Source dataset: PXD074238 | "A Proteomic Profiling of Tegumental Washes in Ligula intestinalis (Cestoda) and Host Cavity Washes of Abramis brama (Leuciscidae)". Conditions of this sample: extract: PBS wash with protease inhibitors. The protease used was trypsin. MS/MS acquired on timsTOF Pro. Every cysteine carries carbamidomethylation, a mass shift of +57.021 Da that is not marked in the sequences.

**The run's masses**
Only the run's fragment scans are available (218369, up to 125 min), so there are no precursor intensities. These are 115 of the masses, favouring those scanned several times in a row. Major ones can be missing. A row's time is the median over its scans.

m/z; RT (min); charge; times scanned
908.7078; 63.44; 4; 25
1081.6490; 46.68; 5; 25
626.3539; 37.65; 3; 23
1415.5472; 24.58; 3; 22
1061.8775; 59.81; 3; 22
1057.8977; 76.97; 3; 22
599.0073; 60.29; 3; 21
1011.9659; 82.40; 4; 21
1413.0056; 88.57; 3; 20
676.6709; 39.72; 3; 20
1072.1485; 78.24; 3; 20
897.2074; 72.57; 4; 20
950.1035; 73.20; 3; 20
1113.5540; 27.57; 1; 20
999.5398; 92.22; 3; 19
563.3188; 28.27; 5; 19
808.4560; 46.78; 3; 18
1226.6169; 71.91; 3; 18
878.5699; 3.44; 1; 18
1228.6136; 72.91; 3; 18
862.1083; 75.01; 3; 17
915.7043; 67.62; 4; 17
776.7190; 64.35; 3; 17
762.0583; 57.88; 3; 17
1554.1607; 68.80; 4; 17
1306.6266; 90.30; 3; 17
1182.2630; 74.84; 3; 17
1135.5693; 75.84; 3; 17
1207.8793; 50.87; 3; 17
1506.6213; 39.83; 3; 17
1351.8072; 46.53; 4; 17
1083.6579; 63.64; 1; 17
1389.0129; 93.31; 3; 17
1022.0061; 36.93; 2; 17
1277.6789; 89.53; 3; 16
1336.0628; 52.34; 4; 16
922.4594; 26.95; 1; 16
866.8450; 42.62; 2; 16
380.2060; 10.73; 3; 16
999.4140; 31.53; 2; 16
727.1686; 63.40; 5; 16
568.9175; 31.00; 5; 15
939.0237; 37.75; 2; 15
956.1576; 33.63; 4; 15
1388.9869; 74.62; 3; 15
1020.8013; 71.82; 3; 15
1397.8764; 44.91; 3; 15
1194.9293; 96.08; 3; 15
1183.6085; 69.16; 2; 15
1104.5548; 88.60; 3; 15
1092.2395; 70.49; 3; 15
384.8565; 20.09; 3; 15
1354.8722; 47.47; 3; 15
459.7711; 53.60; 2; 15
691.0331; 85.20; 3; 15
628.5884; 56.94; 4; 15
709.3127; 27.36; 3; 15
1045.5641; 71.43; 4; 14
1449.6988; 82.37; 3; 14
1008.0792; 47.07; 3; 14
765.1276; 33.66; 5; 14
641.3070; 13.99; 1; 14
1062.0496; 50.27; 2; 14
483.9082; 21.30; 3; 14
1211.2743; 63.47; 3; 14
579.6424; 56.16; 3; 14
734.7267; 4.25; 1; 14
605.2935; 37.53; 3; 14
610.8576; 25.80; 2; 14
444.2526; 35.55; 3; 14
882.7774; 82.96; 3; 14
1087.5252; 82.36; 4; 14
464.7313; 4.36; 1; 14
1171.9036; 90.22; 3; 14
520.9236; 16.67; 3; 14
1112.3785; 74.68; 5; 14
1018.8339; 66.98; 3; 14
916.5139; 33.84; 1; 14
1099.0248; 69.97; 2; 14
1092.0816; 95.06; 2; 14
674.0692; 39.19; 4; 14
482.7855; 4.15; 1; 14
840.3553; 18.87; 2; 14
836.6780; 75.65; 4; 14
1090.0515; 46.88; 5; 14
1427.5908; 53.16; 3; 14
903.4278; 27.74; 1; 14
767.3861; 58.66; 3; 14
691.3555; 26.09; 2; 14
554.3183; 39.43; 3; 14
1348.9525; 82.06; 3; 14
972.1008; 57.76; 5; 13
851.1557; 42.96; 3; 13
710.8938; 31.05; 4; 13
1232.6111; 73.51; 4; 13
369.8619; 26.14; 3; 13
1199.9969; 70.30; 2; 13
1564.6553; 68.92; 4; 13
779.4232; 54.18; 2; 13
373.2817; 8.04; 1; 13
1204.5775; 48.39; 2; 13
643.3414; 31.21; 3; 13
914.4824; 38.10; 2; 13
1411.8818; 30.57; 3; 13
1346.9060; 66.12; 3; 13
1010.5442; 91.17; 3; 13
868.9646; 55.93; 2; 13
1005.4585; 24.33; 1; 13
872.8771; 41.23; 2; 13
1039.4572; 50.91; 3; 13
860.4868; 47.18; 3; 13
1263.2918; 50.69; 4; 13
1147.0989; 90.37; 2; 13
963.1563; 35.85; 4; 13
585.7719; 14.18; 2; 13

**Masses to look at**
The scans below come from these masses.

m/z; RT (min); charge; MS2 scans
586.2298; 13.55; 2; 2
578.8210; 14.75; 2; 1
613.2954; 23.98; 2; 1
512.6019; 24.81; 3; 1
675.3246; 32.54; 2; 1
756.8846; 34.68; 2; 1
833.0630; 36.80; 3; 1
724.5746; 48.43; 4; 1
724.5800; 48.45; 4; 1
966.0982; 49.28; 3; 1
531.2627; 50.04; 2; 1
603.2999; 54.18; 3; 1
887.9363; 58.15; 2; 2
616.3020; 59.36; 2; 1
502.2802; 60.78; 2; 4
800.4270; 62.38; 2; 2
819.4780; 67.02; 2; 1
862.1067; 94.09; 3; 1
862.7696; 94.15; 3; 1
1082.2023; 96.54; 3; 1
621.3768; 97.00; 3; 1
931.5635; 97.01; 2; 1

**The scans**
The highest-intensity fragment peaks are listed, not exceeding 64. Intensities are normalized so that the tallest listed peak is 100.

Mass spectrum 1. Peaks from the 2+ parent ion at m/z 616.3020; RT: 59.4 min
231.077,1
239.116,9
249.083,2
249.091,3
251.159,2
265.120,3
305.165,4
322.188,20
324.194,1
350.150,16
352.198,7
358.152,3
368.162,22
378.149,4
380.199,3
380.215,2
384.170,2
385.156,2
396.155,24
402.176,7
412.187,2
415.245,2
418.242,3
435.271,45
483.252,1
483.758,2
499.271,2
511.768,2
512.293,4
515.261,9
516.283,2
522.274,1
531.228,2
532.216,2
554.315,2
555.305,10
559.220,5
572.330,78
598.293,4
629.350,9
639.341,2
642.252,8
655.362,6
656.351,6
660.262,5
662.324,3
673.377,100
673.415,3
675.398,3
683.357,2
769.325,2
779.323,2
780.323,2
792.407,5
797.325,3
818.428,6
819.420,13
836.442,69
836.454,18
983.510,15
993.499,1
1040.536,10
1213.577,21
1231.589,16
Peak identities:
  231.077 b2-H2O
  239.116 TH internal
  265.120 YT internal
  305.165 y2-NH3
  322.188 y2
  352.198 THL internal
  368.162 a3
  378.149 b3-H2O
  396.155 b3
  402.176 YTH internal
  412.187 FYT internal
  418.242 y3-NH3
  435.271 y3
  483.252 y7-H2O 2+
  511.768 y8-H2O 2+
  515.261 YTHL internal
  555.305 y4-NH3
  559.220 b4
  572.330 y4
  642.252 b5-H2O
  655.362 y5-H2O
  656.351 y5-NH3
  660.262 b5
  673.377 y5
  769.325 a6
  797.325 b6
  818.428 y6-H2O
  819.420 y6-NH3
  836.442 y6
  983.510 y7
  1040.536 y8
  1231.589 parent
Matches:
1. (+27.99)-YGFYTHLFR (90%)

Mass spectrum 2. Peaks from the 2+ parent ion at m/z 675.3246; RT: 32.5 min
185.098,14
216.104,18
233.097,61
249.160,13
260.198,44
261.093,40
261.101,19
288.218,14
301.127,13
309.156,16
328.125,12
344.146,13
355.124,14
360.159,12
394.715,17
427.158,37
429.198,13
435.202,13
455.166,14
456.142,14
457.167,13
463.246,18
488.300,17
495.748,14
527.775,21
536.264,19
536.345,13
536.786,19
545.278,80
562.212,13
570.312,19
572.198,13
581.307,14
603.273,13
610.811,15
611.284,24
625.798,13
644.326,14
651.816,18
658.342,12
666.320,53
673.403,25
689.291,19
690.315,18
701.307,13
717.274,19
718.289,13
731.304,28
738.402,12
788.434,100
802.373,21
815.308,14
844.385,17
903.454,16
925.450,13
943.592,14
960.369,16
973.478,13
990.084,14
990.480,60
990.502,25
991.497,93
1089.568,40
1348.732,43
Peak identities:
  233.097 a2
  260.198 y2
  261.093 b2
  301.127 HY internal
  360.159 b3
  394.715 y6 2+
  495.748 y8 2+
  536.345 y4
  545.278 y9 2+
  562.212 b5
  610.811 y10 2+
  666.320 parent-H2O 2+
  673.403 y5
  788.434 y6
  903.454 y7
  973.478 y8-NH3
  990.480 y8
  1089.568 y9
Matches:
1. EMVSDDHYILK (99%)

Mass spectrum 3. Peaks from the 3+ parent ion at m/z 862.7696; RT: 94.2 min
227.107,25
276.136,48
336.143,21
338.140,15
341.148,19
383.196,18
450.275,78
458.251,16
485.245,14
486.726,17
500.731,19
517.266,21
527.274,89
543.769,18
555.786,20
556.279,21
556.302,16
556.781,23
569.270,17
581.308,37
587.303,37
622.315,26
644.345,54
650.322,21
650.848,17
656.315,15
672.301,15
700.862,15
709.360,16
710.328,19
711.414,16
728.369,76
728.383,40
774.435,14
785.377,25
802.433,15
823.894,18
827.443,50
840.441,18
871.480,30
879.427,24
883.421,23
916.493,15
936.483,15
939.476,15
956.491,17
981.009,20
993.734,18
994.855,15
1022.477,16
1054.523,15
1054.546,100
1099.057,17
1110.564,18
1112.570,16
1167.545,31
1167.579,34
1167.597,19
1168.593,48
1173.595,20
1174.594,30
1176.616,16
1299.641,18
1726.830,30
Peak identities:
  276.136 b3
  341.148 GGPE internal
  450.275 y4
  458.251 b8 2+
  527.274 y9 2+
  555.786 y10 2+
  581.308 y5
  587.303 b10 2+
  709.360 b12 2+
  728.383 y6
  802.433 b7
  827.443 y7
  879.427 b16 2+
  883.421 y16-NH3 2+
  939.476 y8-NH3
  956.491 y8
  1110.564 y10
  1167.579 y11
  1173.595 b10
  1174.594 b10 M+1
Matches:
1. GFALLYHLEELMGGPEVFMGFVK isolated at M+2 (99%)

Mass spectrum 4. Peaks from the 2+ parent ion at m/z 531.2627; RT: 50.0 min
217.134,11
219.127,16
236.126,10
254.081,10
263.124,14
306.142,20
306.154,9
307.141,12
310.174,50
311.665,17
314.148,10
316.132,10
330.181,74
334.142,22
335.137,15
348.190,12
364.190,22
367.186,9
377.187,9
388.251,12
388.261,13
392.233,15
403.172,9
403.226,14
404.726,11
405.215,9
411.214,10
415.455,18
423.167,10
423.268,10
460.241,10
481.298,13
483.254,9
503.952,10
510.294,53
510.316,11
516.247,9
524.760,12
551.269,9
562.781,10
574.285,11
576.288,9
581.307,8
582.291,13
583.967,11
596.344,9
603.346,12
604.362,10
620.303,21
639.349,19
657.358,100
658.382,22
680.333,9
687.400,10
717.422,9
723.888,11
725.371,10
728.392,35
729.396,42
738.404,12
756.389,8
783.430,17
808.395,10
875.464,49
Peak identities:
  306.142 a3
  310.174 y2
  316.132 b3-H2O
  330.181 FSL-H2O internal
  334.142 b3
  348.190 FSL internal
  423.268 y3
  510.294 y4
  639.349 y5-H2O
  657.358 y5
  728.392 y6
  875.464 y7
Matches:
1. ADFAFSLYK (99%)

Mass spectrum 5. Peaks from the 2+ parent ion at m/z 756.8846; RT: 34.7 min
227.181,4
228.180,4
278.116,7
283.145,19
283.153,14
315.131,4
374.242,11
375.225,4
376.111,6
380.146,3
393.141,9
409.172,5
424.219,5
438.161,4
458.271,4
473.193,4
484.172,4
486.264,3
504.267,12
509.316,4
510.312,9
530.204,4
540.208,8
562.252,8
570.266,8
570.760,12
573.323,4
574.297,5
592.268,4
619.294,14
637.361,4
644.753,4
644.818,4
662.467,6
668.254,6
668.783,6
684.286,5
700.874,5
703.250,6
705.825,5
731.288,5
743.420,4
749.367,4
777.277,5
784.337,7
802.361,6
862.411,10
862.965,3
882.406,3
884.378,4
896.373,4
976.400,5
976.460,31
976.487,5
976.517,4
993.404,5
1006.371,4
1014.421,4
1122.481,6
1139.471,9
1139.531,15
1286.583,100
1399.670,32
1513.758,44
Peak identities:
  278.116 YN internal
  374.242 b3
  375.225 y3
  393.141 YND internal
  486.264 y4-H2O
  504.267 y4
  540.208 FYND internal
  570.266 y9 2+
  619.294 y5
  862.411 y7
  976.460 y8
  1122.481 y9-NH3
  1139.531 y9
  1286.583 y10
  1399.670 y11
Matches:
1. LIFYNDKDEEVK (99%)

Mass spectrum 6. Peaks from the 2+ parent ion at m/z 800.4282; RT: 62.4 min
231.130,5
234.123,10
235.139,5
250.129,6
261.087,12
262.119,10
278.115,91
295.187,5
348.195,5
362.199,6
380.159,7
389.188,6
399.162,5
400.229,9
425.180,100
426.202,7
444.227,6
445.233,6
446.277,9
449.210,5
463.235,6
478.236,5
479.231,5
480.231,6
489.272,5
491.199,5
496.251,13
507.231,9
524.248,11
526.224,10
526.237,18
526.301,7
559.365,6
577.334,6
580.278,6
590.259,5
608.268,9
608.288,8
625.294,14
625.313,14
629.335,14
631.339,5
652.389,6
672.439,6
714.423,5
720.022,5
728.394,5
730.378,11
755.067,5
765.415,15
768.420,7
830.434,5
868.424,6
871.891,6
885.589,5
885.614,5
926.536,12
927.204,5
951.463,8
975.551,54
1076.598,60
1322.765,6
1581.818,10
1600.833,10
Peak identities:
  234.123 NF-CO internal
  261.087 b2-NH3
  262.119 NF internal
  278.115 b2
  425.180 b3
  496.251 a4
  524.248 b4
  577.334 y5
  608.268 b5-NH3
  625.294 b5
  765.415 y7
  975.551 y9
  1076.598 y10
Matches:
1. YNFVTPLTSMVVTK (90%)

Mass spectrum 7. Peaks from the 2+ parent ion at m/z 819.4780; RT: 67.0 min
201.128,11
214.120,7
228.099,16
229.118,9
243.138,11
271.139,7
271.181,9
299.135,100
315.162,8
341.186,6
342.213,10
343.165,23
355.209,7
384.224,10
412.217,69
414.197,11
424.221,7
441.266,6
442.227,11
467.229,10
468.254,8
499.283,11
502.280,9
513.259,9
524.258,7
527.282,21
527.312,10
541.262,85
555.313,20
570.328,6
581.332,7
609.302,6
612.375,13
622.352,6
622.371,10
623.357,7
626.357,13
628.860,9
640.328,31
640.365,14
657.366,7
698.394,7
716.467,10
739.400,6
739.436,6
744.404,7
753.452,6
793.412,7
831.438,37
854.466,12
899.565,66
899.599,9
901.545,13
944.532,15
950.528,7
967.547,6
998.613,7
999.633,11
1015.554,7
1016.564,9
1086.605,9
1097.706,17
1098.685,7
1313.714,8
Peak identities:
  228.099 b2
  229.118 EV internal
  271.139 a3
  299.135 b3
  384.224 a4
  412.217 b4
  414.197 PSASA internal
  527.282 PSASAL internal
  541.262 b5
  640.328 b6
  739.400 b7
  899.565 y9
  998.613 y10
  1097.706 y11
Matches:
1. (+27.99)-QAAIEVVPSASALIIK (40%)
2. something unlisted (60%)

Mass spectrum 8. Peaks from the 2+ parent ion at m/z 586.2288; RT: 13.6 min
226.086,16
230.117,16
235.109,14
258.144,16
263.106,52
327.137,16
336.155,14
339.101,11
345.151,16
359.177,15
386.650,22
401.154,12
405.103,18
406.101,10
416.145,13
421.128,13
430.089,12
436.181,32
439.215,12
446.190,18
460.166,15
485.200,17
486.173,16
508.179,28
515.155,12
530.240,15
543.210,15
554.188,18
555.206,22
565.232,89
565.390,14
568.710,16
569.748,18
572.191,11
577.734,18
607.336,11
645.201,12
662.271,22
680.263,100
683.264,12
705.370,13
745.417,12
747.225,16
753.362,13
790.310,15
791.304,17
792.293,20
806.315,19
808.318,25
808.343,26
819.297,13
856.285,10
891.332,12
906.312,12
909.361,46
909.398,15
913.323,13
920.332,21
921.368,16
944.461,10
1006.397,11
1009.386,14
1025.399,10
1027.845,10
Peak identities:
  235.109 a2
  258.144 y2-H2O
  263.106 b2
  336.155 a3
  436.181 y3
  446.190 y7-H2O 2+
  565.232 y4
  680.263 y5
  790.310 y6-H2O
  791.304 y6-NH3
  808.318 y6
  909.361 y7
  1006.397 y8-H2O
Matches:
1. FDTQDECEK (99%)

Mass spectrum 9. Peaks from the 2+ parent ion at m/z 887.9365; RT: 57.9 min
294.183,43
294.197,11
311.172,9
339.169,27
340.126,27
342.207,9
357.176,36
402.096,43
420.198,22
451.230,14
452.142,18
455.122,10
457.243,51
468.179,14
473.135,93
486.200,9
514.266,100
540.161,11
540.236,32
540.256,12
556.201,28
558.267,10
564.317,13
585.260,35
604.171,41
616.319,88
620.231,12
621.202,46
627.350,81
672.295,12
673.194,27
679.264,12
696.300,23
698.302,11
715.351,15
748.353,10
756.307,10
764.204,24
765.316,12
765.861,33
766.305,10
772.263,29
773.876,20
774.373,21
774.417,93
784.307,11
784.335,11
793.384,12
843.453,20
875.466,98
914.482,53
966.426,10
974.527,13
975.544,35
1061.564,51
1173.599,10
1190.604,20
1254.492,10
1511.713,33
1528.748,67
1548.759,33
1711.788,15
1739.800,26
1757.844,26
Peak identities:
  294.183 y2
  339.169 b3-H2O
  357.176 b3
  457.243 y3
  514.266 y4
  585.260 b5
  627.350 y5
  696.300 b6-H2O
  773.876 y13 2+
  774.373 y13 2+ M+1
  774.417 y6
  784.307 b7-NH3
  875.466 y7
  974.527 y8
  1061.564 y9
  1190.604 y10
  1528.748 y13-H2O
Matches:
1. EVQNNESVTFLGYFK (99%)

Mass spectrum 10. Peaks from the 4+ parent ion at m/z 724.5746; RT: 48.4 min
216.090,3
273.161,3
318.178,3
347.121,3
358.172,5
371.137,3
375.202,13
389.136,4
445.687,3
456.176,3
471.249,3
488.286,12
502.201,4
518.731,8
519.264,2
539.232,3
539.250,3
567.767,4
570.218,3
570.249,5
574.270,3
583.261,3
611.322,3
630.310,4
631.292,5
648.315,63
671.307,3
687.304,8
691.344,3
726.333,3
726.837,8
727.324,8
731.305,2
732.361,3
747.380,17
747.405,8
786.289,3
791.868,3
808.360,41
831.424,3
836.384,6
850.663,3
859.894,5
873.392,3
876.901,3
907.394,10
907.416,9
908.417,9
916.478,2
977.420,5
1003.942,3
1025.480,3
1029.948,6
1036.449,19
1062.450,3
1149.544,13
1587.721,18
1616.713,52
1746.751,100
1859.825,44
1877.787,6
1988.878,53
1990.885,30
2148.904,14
Peak identities:
  318.178 y3
  358.172 y4-NH3
  375.202 y4
  471.249 y5-NH3
  488.286 y5
  518.731 y9 2+
  539.250 b14 3+
  631.292 y6-NH3
  648.315 y6
  726.837 b13 2+
  747.380 y7
  808.360 b14 2+
  907.394 y16-H2O 2+
  907.416 y8
  908.417 y8 M+1
  1036.449 y9
  1149.544 y10
  1746.751 b15
  1859.825 b16
  1988.878 b17
  2148.904 b18
Matches:
1. IGDTWTRPHDTGDYMLECVCLGNGK (90%)

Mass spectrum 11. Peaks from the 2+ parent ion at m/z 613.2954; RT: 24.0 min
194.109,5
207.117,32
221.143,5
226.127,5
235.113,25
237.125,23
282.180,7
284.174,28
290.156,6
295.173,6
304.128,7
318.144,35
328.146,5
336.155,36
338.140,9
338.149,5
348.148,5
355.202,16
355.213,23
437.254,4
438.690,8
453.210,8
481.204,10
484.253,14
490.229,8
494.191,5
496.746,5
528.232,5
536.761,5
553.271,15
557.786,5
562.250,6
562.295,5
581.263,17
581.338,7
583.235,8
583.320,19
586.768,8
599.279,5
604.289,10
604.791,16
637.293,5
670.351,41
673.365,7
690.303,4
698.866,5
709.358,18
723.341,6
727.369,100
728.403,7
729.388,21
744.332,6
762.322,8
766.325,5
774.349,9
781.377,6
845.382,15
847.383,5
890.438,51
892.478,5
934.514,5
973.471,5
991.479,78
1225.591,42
Peak identities:
  284.174 y2
  318.144 b3-H2O
  336.155 b3
  338.149 EAH internal
  355.213 y3
  481.204 b4-H2O
  484.253 y4
  583.320 y5
  604.289 parent-H2O 2+
  604.791 parent-NH3 2+
  670.351 y6
  709.358 y7-H2O
  727.369 y7
  890.438 y8
  973.471 y9-H2O
  991.479 y9
  1225.591 parent
Matches:
1. SFTYGSVEAHK (99%)

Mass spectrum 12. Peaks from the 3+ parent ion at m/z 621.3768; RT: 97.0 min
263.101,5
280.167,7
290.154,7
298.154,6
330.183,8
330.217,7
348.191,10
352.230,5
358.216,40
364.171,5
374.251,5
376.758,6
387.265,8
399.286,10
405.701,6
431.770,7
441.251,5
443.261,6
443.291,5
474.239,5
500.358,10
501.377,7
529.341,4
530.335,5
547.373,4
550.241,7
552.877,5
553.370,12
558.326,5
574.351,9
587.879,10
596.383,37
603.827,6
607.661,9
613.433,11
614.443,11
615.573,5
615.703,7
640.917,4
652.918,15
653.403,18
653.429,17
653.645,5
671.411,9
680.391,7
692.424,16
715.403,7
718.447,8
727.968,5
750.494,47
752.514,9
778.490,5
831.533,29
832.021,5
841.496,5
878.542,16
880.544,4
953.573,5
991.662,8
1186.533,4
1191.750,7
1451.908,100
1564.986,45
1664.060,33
Peak identities:
  348.191 FLS internal
  387.265 y3
  500.358 y4
  552.877 y9 2+
  558.326 PLFLS internal
  587.879 y10-NH3 2+
  596.383 y10 2+
  613.433 y5
  615.703 parent-NH3 3+
  652.918 y11 2+
  671.411 PLFLSL internal
  750.494 y6
  831.533 y14 2+
  878.542 y7
  1191.750 y10
  1451.908 y12
  1564.986 y13
Matches:
1. AEPLFLSLLQHLLLVR (99%)

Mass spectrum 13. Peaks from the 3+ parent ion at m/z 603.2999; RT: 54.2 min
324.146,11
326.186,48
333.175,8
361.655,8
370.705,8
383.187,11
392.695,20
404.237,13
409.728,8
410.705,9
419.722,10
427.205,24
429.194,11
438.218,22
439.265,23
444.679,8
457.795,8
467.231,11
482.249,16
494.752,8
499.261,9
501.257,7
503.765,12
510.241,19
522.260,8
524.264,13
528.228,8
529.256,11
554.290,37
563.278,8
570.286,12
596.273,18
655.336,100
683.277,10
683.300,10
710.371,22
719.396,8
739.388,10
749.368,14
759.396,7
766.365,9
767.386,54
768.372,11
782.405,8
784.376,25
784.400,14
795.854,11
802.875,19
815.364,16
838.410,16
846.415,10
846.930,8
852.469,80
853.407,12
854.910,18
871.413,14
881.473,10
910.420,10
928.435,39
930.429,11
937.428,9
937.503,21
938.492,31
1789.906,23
Peak identities:
  324.146 WH internal
  326.186 y3
  392.695 y7 2+
  427.205 y8-H2O 2+
  439.265 y4
  482.249 a4
  503.765 b10-H2O 2+
  510.241 b4
  524.264 SWHL internal
  554.290 y5
  655.336 y6
  710.371 b6
  739.388 a7
  749.368 b7-H2O
  766.365 y7-H2O
  767.386 b7
  784.376 y7
  853.407 y8-H2O
  854.910 y16 2+
  871.413 y8
  910.420 y9-H2O
  928.435 y9
  937.503 b9
Matches:
1. VSWHLSGLGSETDIHGL (99%)

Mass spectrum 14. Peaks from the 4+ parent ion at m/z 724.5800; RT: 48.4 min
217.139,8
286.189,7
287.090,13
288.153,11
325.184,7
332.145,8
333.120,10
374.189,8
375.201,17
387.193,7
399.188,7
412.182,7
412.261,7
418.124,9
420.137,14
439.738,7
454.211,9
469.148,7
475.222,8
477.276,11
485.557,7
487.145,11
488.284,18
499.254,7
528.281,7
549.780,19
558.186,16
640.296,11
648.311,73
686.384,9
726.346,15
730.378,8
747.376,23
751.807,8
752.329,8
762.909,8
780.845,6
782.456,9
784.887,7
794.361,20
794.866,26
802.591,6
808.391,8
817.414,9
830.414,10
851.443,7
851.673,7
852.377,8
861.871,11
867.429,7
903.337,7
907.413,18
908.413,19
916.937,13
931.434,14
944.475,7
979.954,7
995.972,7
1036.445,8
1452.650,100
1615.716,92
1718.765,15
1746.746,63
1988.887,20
The same precursor as scan 10 and at about the same time. Shared peaks include that scan's b15, b17, y4, y5, y6, y7, y8 and y9.
Peak identities:
  374.189 y7 2+
  375.201 y4
  387.193 b4
  420.137 CVC internal
  454.211 y8 2+
  488.284 y5
  648.311 y6
  747.376 y7
  830.414 b7
  907.413 y8
  908.413 y8 M+1
  1036.445 y9
  1452.650 b13
  1615.716 b14
  1718.765 a15
  1746.746 b15
  1988.887 b17
Matches:
1. IGDTWTRPHDTGDYMLECVCLGNGK (90%)

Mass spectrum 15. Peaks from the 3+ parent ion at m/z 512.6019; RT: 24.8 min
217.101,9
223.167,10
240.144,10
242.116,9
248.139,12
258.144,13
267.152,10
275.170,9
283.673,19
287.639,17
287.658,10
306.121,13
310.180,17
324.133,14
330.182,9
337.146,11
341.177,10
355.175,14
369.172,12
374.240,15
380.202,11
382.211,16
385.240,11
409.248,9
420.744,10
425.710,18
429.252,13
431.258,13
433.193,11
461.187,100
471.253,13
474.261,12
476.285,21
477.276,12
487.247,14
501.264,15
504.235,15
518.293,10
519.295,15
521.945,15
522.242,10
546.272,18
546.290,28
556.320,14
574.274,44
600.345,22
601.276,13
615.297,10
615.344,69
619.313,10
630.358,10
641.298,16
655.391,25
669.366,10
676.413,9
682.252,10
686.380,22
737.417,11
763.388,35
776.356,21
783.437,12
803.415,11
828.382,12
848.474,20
Peak identities:
  258.144 y2-NH3
  275.170 y2
  287.639 b5 2+
  306.121 b3-H2O
  324.133 b3
  369.172 b6 2+
  374.240 y3
  425.710 b7 2+
  431.258 y4
  433.193 a4
  461.187 b4
  501.264 y5-NH3
  518.293 y5
  546.272 a5
  574.274 b5
  615.344 y6
  669.366 y7-NH3
  686.380 y7
Matches:
1. HGEHIYIAPSGVQK (99%)

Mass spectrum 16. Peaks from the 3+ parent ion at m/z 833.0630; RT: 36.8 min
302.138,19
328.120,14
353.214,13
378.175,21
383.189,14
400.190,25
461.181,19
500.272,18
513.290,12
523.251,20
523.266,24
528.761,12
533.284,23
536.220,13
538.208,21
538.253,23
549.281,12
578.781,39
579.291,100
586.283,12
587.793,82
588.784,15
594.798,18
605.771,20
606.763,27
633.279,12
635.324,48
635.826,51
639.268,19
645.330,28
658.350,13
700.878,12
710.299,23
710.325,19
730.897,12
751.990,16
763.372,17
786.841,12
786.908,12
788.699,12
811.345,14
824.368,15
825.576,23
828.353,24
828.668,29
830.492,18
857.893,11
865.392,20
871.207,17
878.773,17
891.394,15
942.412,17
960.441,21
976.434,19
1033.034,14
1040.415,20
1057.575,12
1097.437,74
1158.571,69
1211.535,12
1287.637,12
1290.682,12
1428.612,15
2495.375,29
Peak identities:
  378.175 y3
  461.181 KN(+0.98)GC internal
  500.272 b5
  528.761 b10-NH3 2+
  538.208 y4
  578.781 b11-H2O 2+
  587.793 b11 2+
  605.771 y12 2+
  635.324 b12-H2O 2+
  635.826 b12-NH3 2+
  639.268 y5
  700.878 b13 2+
  710.299 y6
  811.345 y7
  960.441 b9
  1040.415 y10
  1097.437 y11
  1287.637 b12
Matches:
1. VVEATKN(+0.98)GCITIIGGGDTATCCAK (75%)
2. something unlisted (25%)

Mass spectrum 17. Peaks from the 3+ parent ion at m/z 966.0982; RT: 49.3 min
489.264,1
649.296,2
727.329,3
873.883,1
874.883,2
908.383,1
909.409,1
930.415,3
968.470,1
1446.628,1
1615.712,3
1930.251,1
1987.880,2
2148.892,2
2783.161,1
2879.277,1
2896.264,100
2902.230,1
Against scan 14, this peptide measures about 0.98 Da heavier. Recurring here: scan 14's b14. Shifted by that mass: scan 14's y5 to 489.264, y6 to 649.296, y8 to 908.383.
Peak identities:
  489.264 y5
  649.296 y6
  873.883 b15 2+
  908.383 y8
  930.415 b16 2+
  1615.712 b14
  2148.892 b18
  2783.161 y24
  2896.264 parent
Matches:
1. IGDTWTRPHDTGDYMLECVCLGN(+0.98)GK (85%)
2. something unlisted (15%)

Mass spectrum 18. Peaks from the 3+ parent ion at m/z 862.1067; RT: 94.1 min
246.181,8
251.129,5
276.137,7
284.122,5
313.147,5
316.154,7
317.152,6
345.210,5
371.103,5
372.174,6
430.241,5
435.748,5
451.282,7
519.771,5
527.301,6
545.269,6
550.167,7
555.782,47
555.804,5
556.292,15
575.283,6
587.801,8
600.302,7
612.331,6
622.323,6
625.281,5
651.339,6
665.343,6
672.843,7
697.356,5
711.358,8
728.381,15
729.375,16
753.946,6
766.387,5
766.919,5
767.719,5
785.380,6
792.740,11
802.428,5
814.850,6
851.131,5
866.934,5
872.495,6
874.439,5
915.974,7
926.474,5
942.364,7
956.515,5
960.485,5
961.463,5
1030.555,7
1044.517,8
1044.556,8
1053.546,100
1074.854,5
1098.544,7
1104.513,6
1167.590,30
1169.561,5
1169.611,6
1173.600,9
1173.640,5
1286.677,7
Peak identities:
  246.181 y2
  276.137 b3
  284.122 GPE internal
  527.301 LLYH internal
  555.782 y10 2+
  697.356 y13-H2O 2+
  711.358 y6-NH3
  728.381 y6
  766.387 b14 2+
  802.428 b7
  960.485 y17 2+
  1044.556 b9
  1053.546 y9
  1098.544 y19 2+
  1167.590 y11
  1173.600 b10
  1286.677 b11
Matches:
1. GFALLYHLEELMGGPEVFMGFVK (99%)

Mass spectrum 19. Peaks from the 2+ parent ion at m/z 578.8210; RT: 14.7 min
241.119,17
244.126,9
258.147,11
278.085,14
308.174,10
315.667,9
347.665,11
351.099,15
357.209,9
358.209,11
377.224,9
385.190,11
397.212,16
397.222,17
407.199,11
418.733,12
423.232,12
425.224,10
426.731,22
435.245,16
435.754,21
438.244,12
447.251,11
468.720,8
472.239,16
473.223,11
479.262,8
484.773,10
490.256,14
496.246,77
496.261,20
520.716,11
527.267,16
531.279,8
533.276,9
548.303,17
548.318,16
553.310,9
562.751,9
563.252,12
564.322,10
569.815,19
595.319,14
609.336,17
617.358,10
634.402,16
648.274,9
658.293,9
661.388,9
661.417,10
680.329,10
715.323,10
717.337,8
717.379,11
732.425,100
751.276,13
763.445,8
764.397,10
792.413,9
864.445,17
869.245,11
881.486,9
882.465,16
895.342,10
Peak identities:
  258.147 y2-NH3
  358.209 y3-H2O
  407.199 b4-H2O
  423.232 HAIT internal
  426.731 y8-NH3 2+
  435.245 y8 2+
  447.251 y4
  484.773 y9 2+
  496.246 b5
  531.279 y5-NH3
  548.303 y5
  569.815 parent-H2O 2+
  609.336 b6
  661.388 y6
  732.425 y7
  864.445 b9-H2O
  882.465 b9
Matches:
1. STVHAITATQK (99%)

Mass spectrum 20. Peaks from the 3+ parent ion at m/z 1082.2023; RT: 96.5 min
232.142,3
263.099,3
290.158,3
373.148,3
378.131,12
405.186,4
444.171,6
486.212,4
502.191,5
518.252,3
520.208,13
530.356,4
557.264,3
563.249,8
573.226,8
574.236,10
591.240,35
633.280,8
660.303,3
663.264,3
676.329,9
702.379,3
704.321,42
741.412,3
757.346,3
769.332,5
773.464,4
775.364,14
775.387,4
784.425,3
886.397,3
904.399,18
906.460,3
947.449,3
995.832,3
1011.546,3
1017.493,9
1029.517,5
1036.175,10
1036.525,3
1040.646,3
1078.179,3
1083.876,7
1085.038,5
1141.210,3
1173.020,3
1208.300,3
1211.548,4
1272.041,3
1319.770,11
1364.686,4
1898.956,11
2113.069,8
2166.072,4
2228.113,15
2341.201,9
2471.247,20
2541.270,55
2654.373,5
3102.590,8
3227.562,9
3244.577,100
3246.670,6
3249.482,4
Peak identities:
  378.131 FDD internal
  502.191 b5-H2O
  520.208 b5
  563.249 a6
  573.226 b6-H2O
  591.240 b6
  676.329 a7
  704.321 b7
  757.346 b8-H2O
  773.464 y6
  775.364 b8
  784.425 y13 2+
  886.397 b9-H2O
  904.399 b9
  906.460 y15 2+
  1017.493 b10
  1898.956 y16
  2113.069 y18
  2228.113 y19
  2341.201 y20
  2541.270 y22
  2654.373 y23
  3244.577 parent
Matches:
1. AAFDDAIAELDTLSEDSYKDSTLIMQLLR (90%)

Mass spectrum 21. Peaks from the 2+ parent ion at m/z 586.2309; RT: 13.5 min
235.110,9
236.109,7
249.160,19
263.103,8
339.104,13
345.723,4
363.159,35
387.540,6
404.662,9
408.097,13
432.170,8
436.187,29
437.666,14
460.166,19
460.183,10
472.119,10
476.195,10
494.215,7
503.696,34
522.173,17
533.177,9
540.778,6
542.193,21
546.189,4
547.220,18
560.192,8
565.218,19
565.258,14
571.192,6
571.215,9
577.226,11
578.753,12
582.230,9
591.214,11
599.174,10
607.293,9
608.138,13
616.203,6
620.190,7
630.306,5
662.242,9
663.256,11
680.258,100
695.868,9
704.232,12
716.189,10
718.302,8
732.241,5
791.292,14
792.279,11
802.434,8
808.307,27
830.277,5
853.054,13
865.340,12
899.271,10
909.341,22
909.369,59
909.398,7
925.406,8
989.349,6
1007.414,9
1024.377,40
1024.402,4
The same precursor as scan 8 and at about the same time. The peaks in common include scan 8's b2, y3, y5, y6 and y7.
Peak identities:
  235.110 a2
  263.103 b2
  404.662 y6 2+
  436.187 y3
  460.166 DTQD internal
  503.696 y8-H2O 2+
  547.220 y4-H2O
  577.226 parent-H2O 2+
  662.242 y5-H2O
  680.258 y5
  791.292 y6-NH3
  808.307 y6
  909.369 y7
  1024.377 y8
Matches:
1. FDTQDECEK (99%)

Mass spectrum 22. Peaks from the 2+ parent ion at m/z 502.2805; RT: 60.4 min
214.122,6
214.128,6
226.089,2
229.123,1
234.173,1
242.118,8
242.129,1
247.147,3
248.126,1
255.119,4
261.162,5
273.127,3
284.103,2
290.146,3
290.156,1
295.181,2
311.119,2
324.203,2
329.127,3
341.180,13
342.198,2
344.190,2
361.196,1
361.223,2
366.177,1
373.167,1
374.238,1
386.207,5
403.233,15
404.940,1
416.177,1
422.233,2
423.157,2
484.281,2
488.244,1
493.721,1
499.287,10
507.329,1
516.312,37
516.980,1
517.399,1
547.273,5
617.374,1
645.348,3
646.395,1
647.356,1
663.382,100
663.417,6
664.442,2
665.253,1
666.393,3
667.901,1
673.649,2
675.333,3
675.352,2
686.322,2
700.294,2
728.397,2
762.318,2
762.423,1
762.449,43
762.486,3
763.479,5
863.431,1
Peak identities:
  261.162 FI internal
  290.146 y2
  341.180 b3
  386.207 y3-NH3
  403.233 y3
  488.244 b4
  499.287 y4-NH3
  516.312 y4
  663.382 y5
  762.449 y6
Matches:
1. (+27.99)-NVVFIIDR (85%)
2. something unlisted (15%)

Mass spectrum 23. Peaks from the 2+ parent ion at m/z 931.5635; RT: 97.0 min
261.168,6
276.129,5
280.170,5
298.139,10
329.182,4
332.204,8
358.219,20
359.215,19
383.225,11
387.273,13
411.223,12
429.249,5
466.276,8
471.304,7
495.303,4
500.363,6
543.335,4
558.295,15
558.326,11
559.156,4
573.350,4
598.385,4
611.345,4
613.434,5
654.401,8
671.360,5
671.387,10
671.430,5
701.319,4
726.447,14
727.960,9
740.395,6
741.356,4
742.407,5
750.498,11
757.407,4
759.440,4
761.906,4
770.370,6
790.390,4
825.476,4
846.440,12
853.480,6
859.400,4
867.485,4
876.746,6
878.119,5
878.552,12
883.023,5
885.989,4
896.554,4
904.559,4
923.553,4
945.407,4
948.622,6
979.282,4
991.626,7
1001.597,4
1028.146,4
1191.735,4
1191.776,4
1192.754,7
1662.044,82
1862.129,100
Same neutral mass as scan 12, in a different charge state and at about the same time. Recurring here: that scan's y3, y4, y5, y6, y7 and y10.
Peak identities:
  298.139 b3
  387.273 y3
  411.223 b4
  500.363 y4
  558.295 b5
  558.326 PLFLS internal
  613.434 y5
  671.387 b6
  726.447 y12 2+
  740.395 b7-H2O
  750.498 y6
  853.480 b8-H2O
  878.552 y7
  991.626 y8
  1191.776 y10
  1662.044 y14
  1862.129 parent
Matches:
1. AEPLFLSLLQHLLLVR (99%)

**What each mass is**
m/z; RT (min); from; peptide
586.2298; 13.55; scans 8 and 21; FDTQDECEK
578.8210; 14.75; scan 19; STVHAITATQK
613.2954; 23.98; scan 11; SFTYGSVEAHK
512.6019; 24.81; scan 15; HGEHIYIAPSGVQK
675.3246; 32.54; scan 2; EMVSDDHYILK
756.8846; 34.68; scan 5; LIFYNDKDEEVK
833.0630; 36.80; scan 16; VVEATKN(+0.98)GCITIIGGGDTATCCAK (uncertain)
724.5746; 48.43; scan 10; IGDTWTRPHDTGDYMLECVCLGNGK
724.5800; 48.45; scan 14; IGDTWTRPHDTGDYMLECVCLGNGK
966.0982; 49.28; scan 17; IGDTWTRPHDTGDYMLECVCLGN(+0.98)GK
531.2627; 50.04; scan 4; ADFAFSLYK
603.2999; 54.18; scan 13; VSWHLSGLGSETDIHGL
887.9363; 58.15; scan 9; EVQNNESVTFLGYFK
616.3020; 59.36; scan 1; (+27.99)-YGFYTHLFR
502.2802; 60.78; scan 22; (+27.99)-NVVFIIDR
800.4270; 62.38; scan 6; YNFVTPLTSMVVTK
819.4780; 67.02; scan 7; (+27.99)-QAAIEVVPSASALIIK (only a guess)
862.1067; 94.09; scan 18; GFALLYHLEELMGGPEVFMGFVK
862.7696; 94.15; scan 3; GFALLYHLEELMGGPEVFMGFVK isolated at M+2
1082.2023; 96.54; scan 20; AAFDDAIAELDTLSEDSYKDSTLIMQLLR
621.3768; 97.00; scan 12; AEPLFLSLLQHLLLVR
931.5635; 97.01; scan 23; AEPLFLSLLQHLLLVR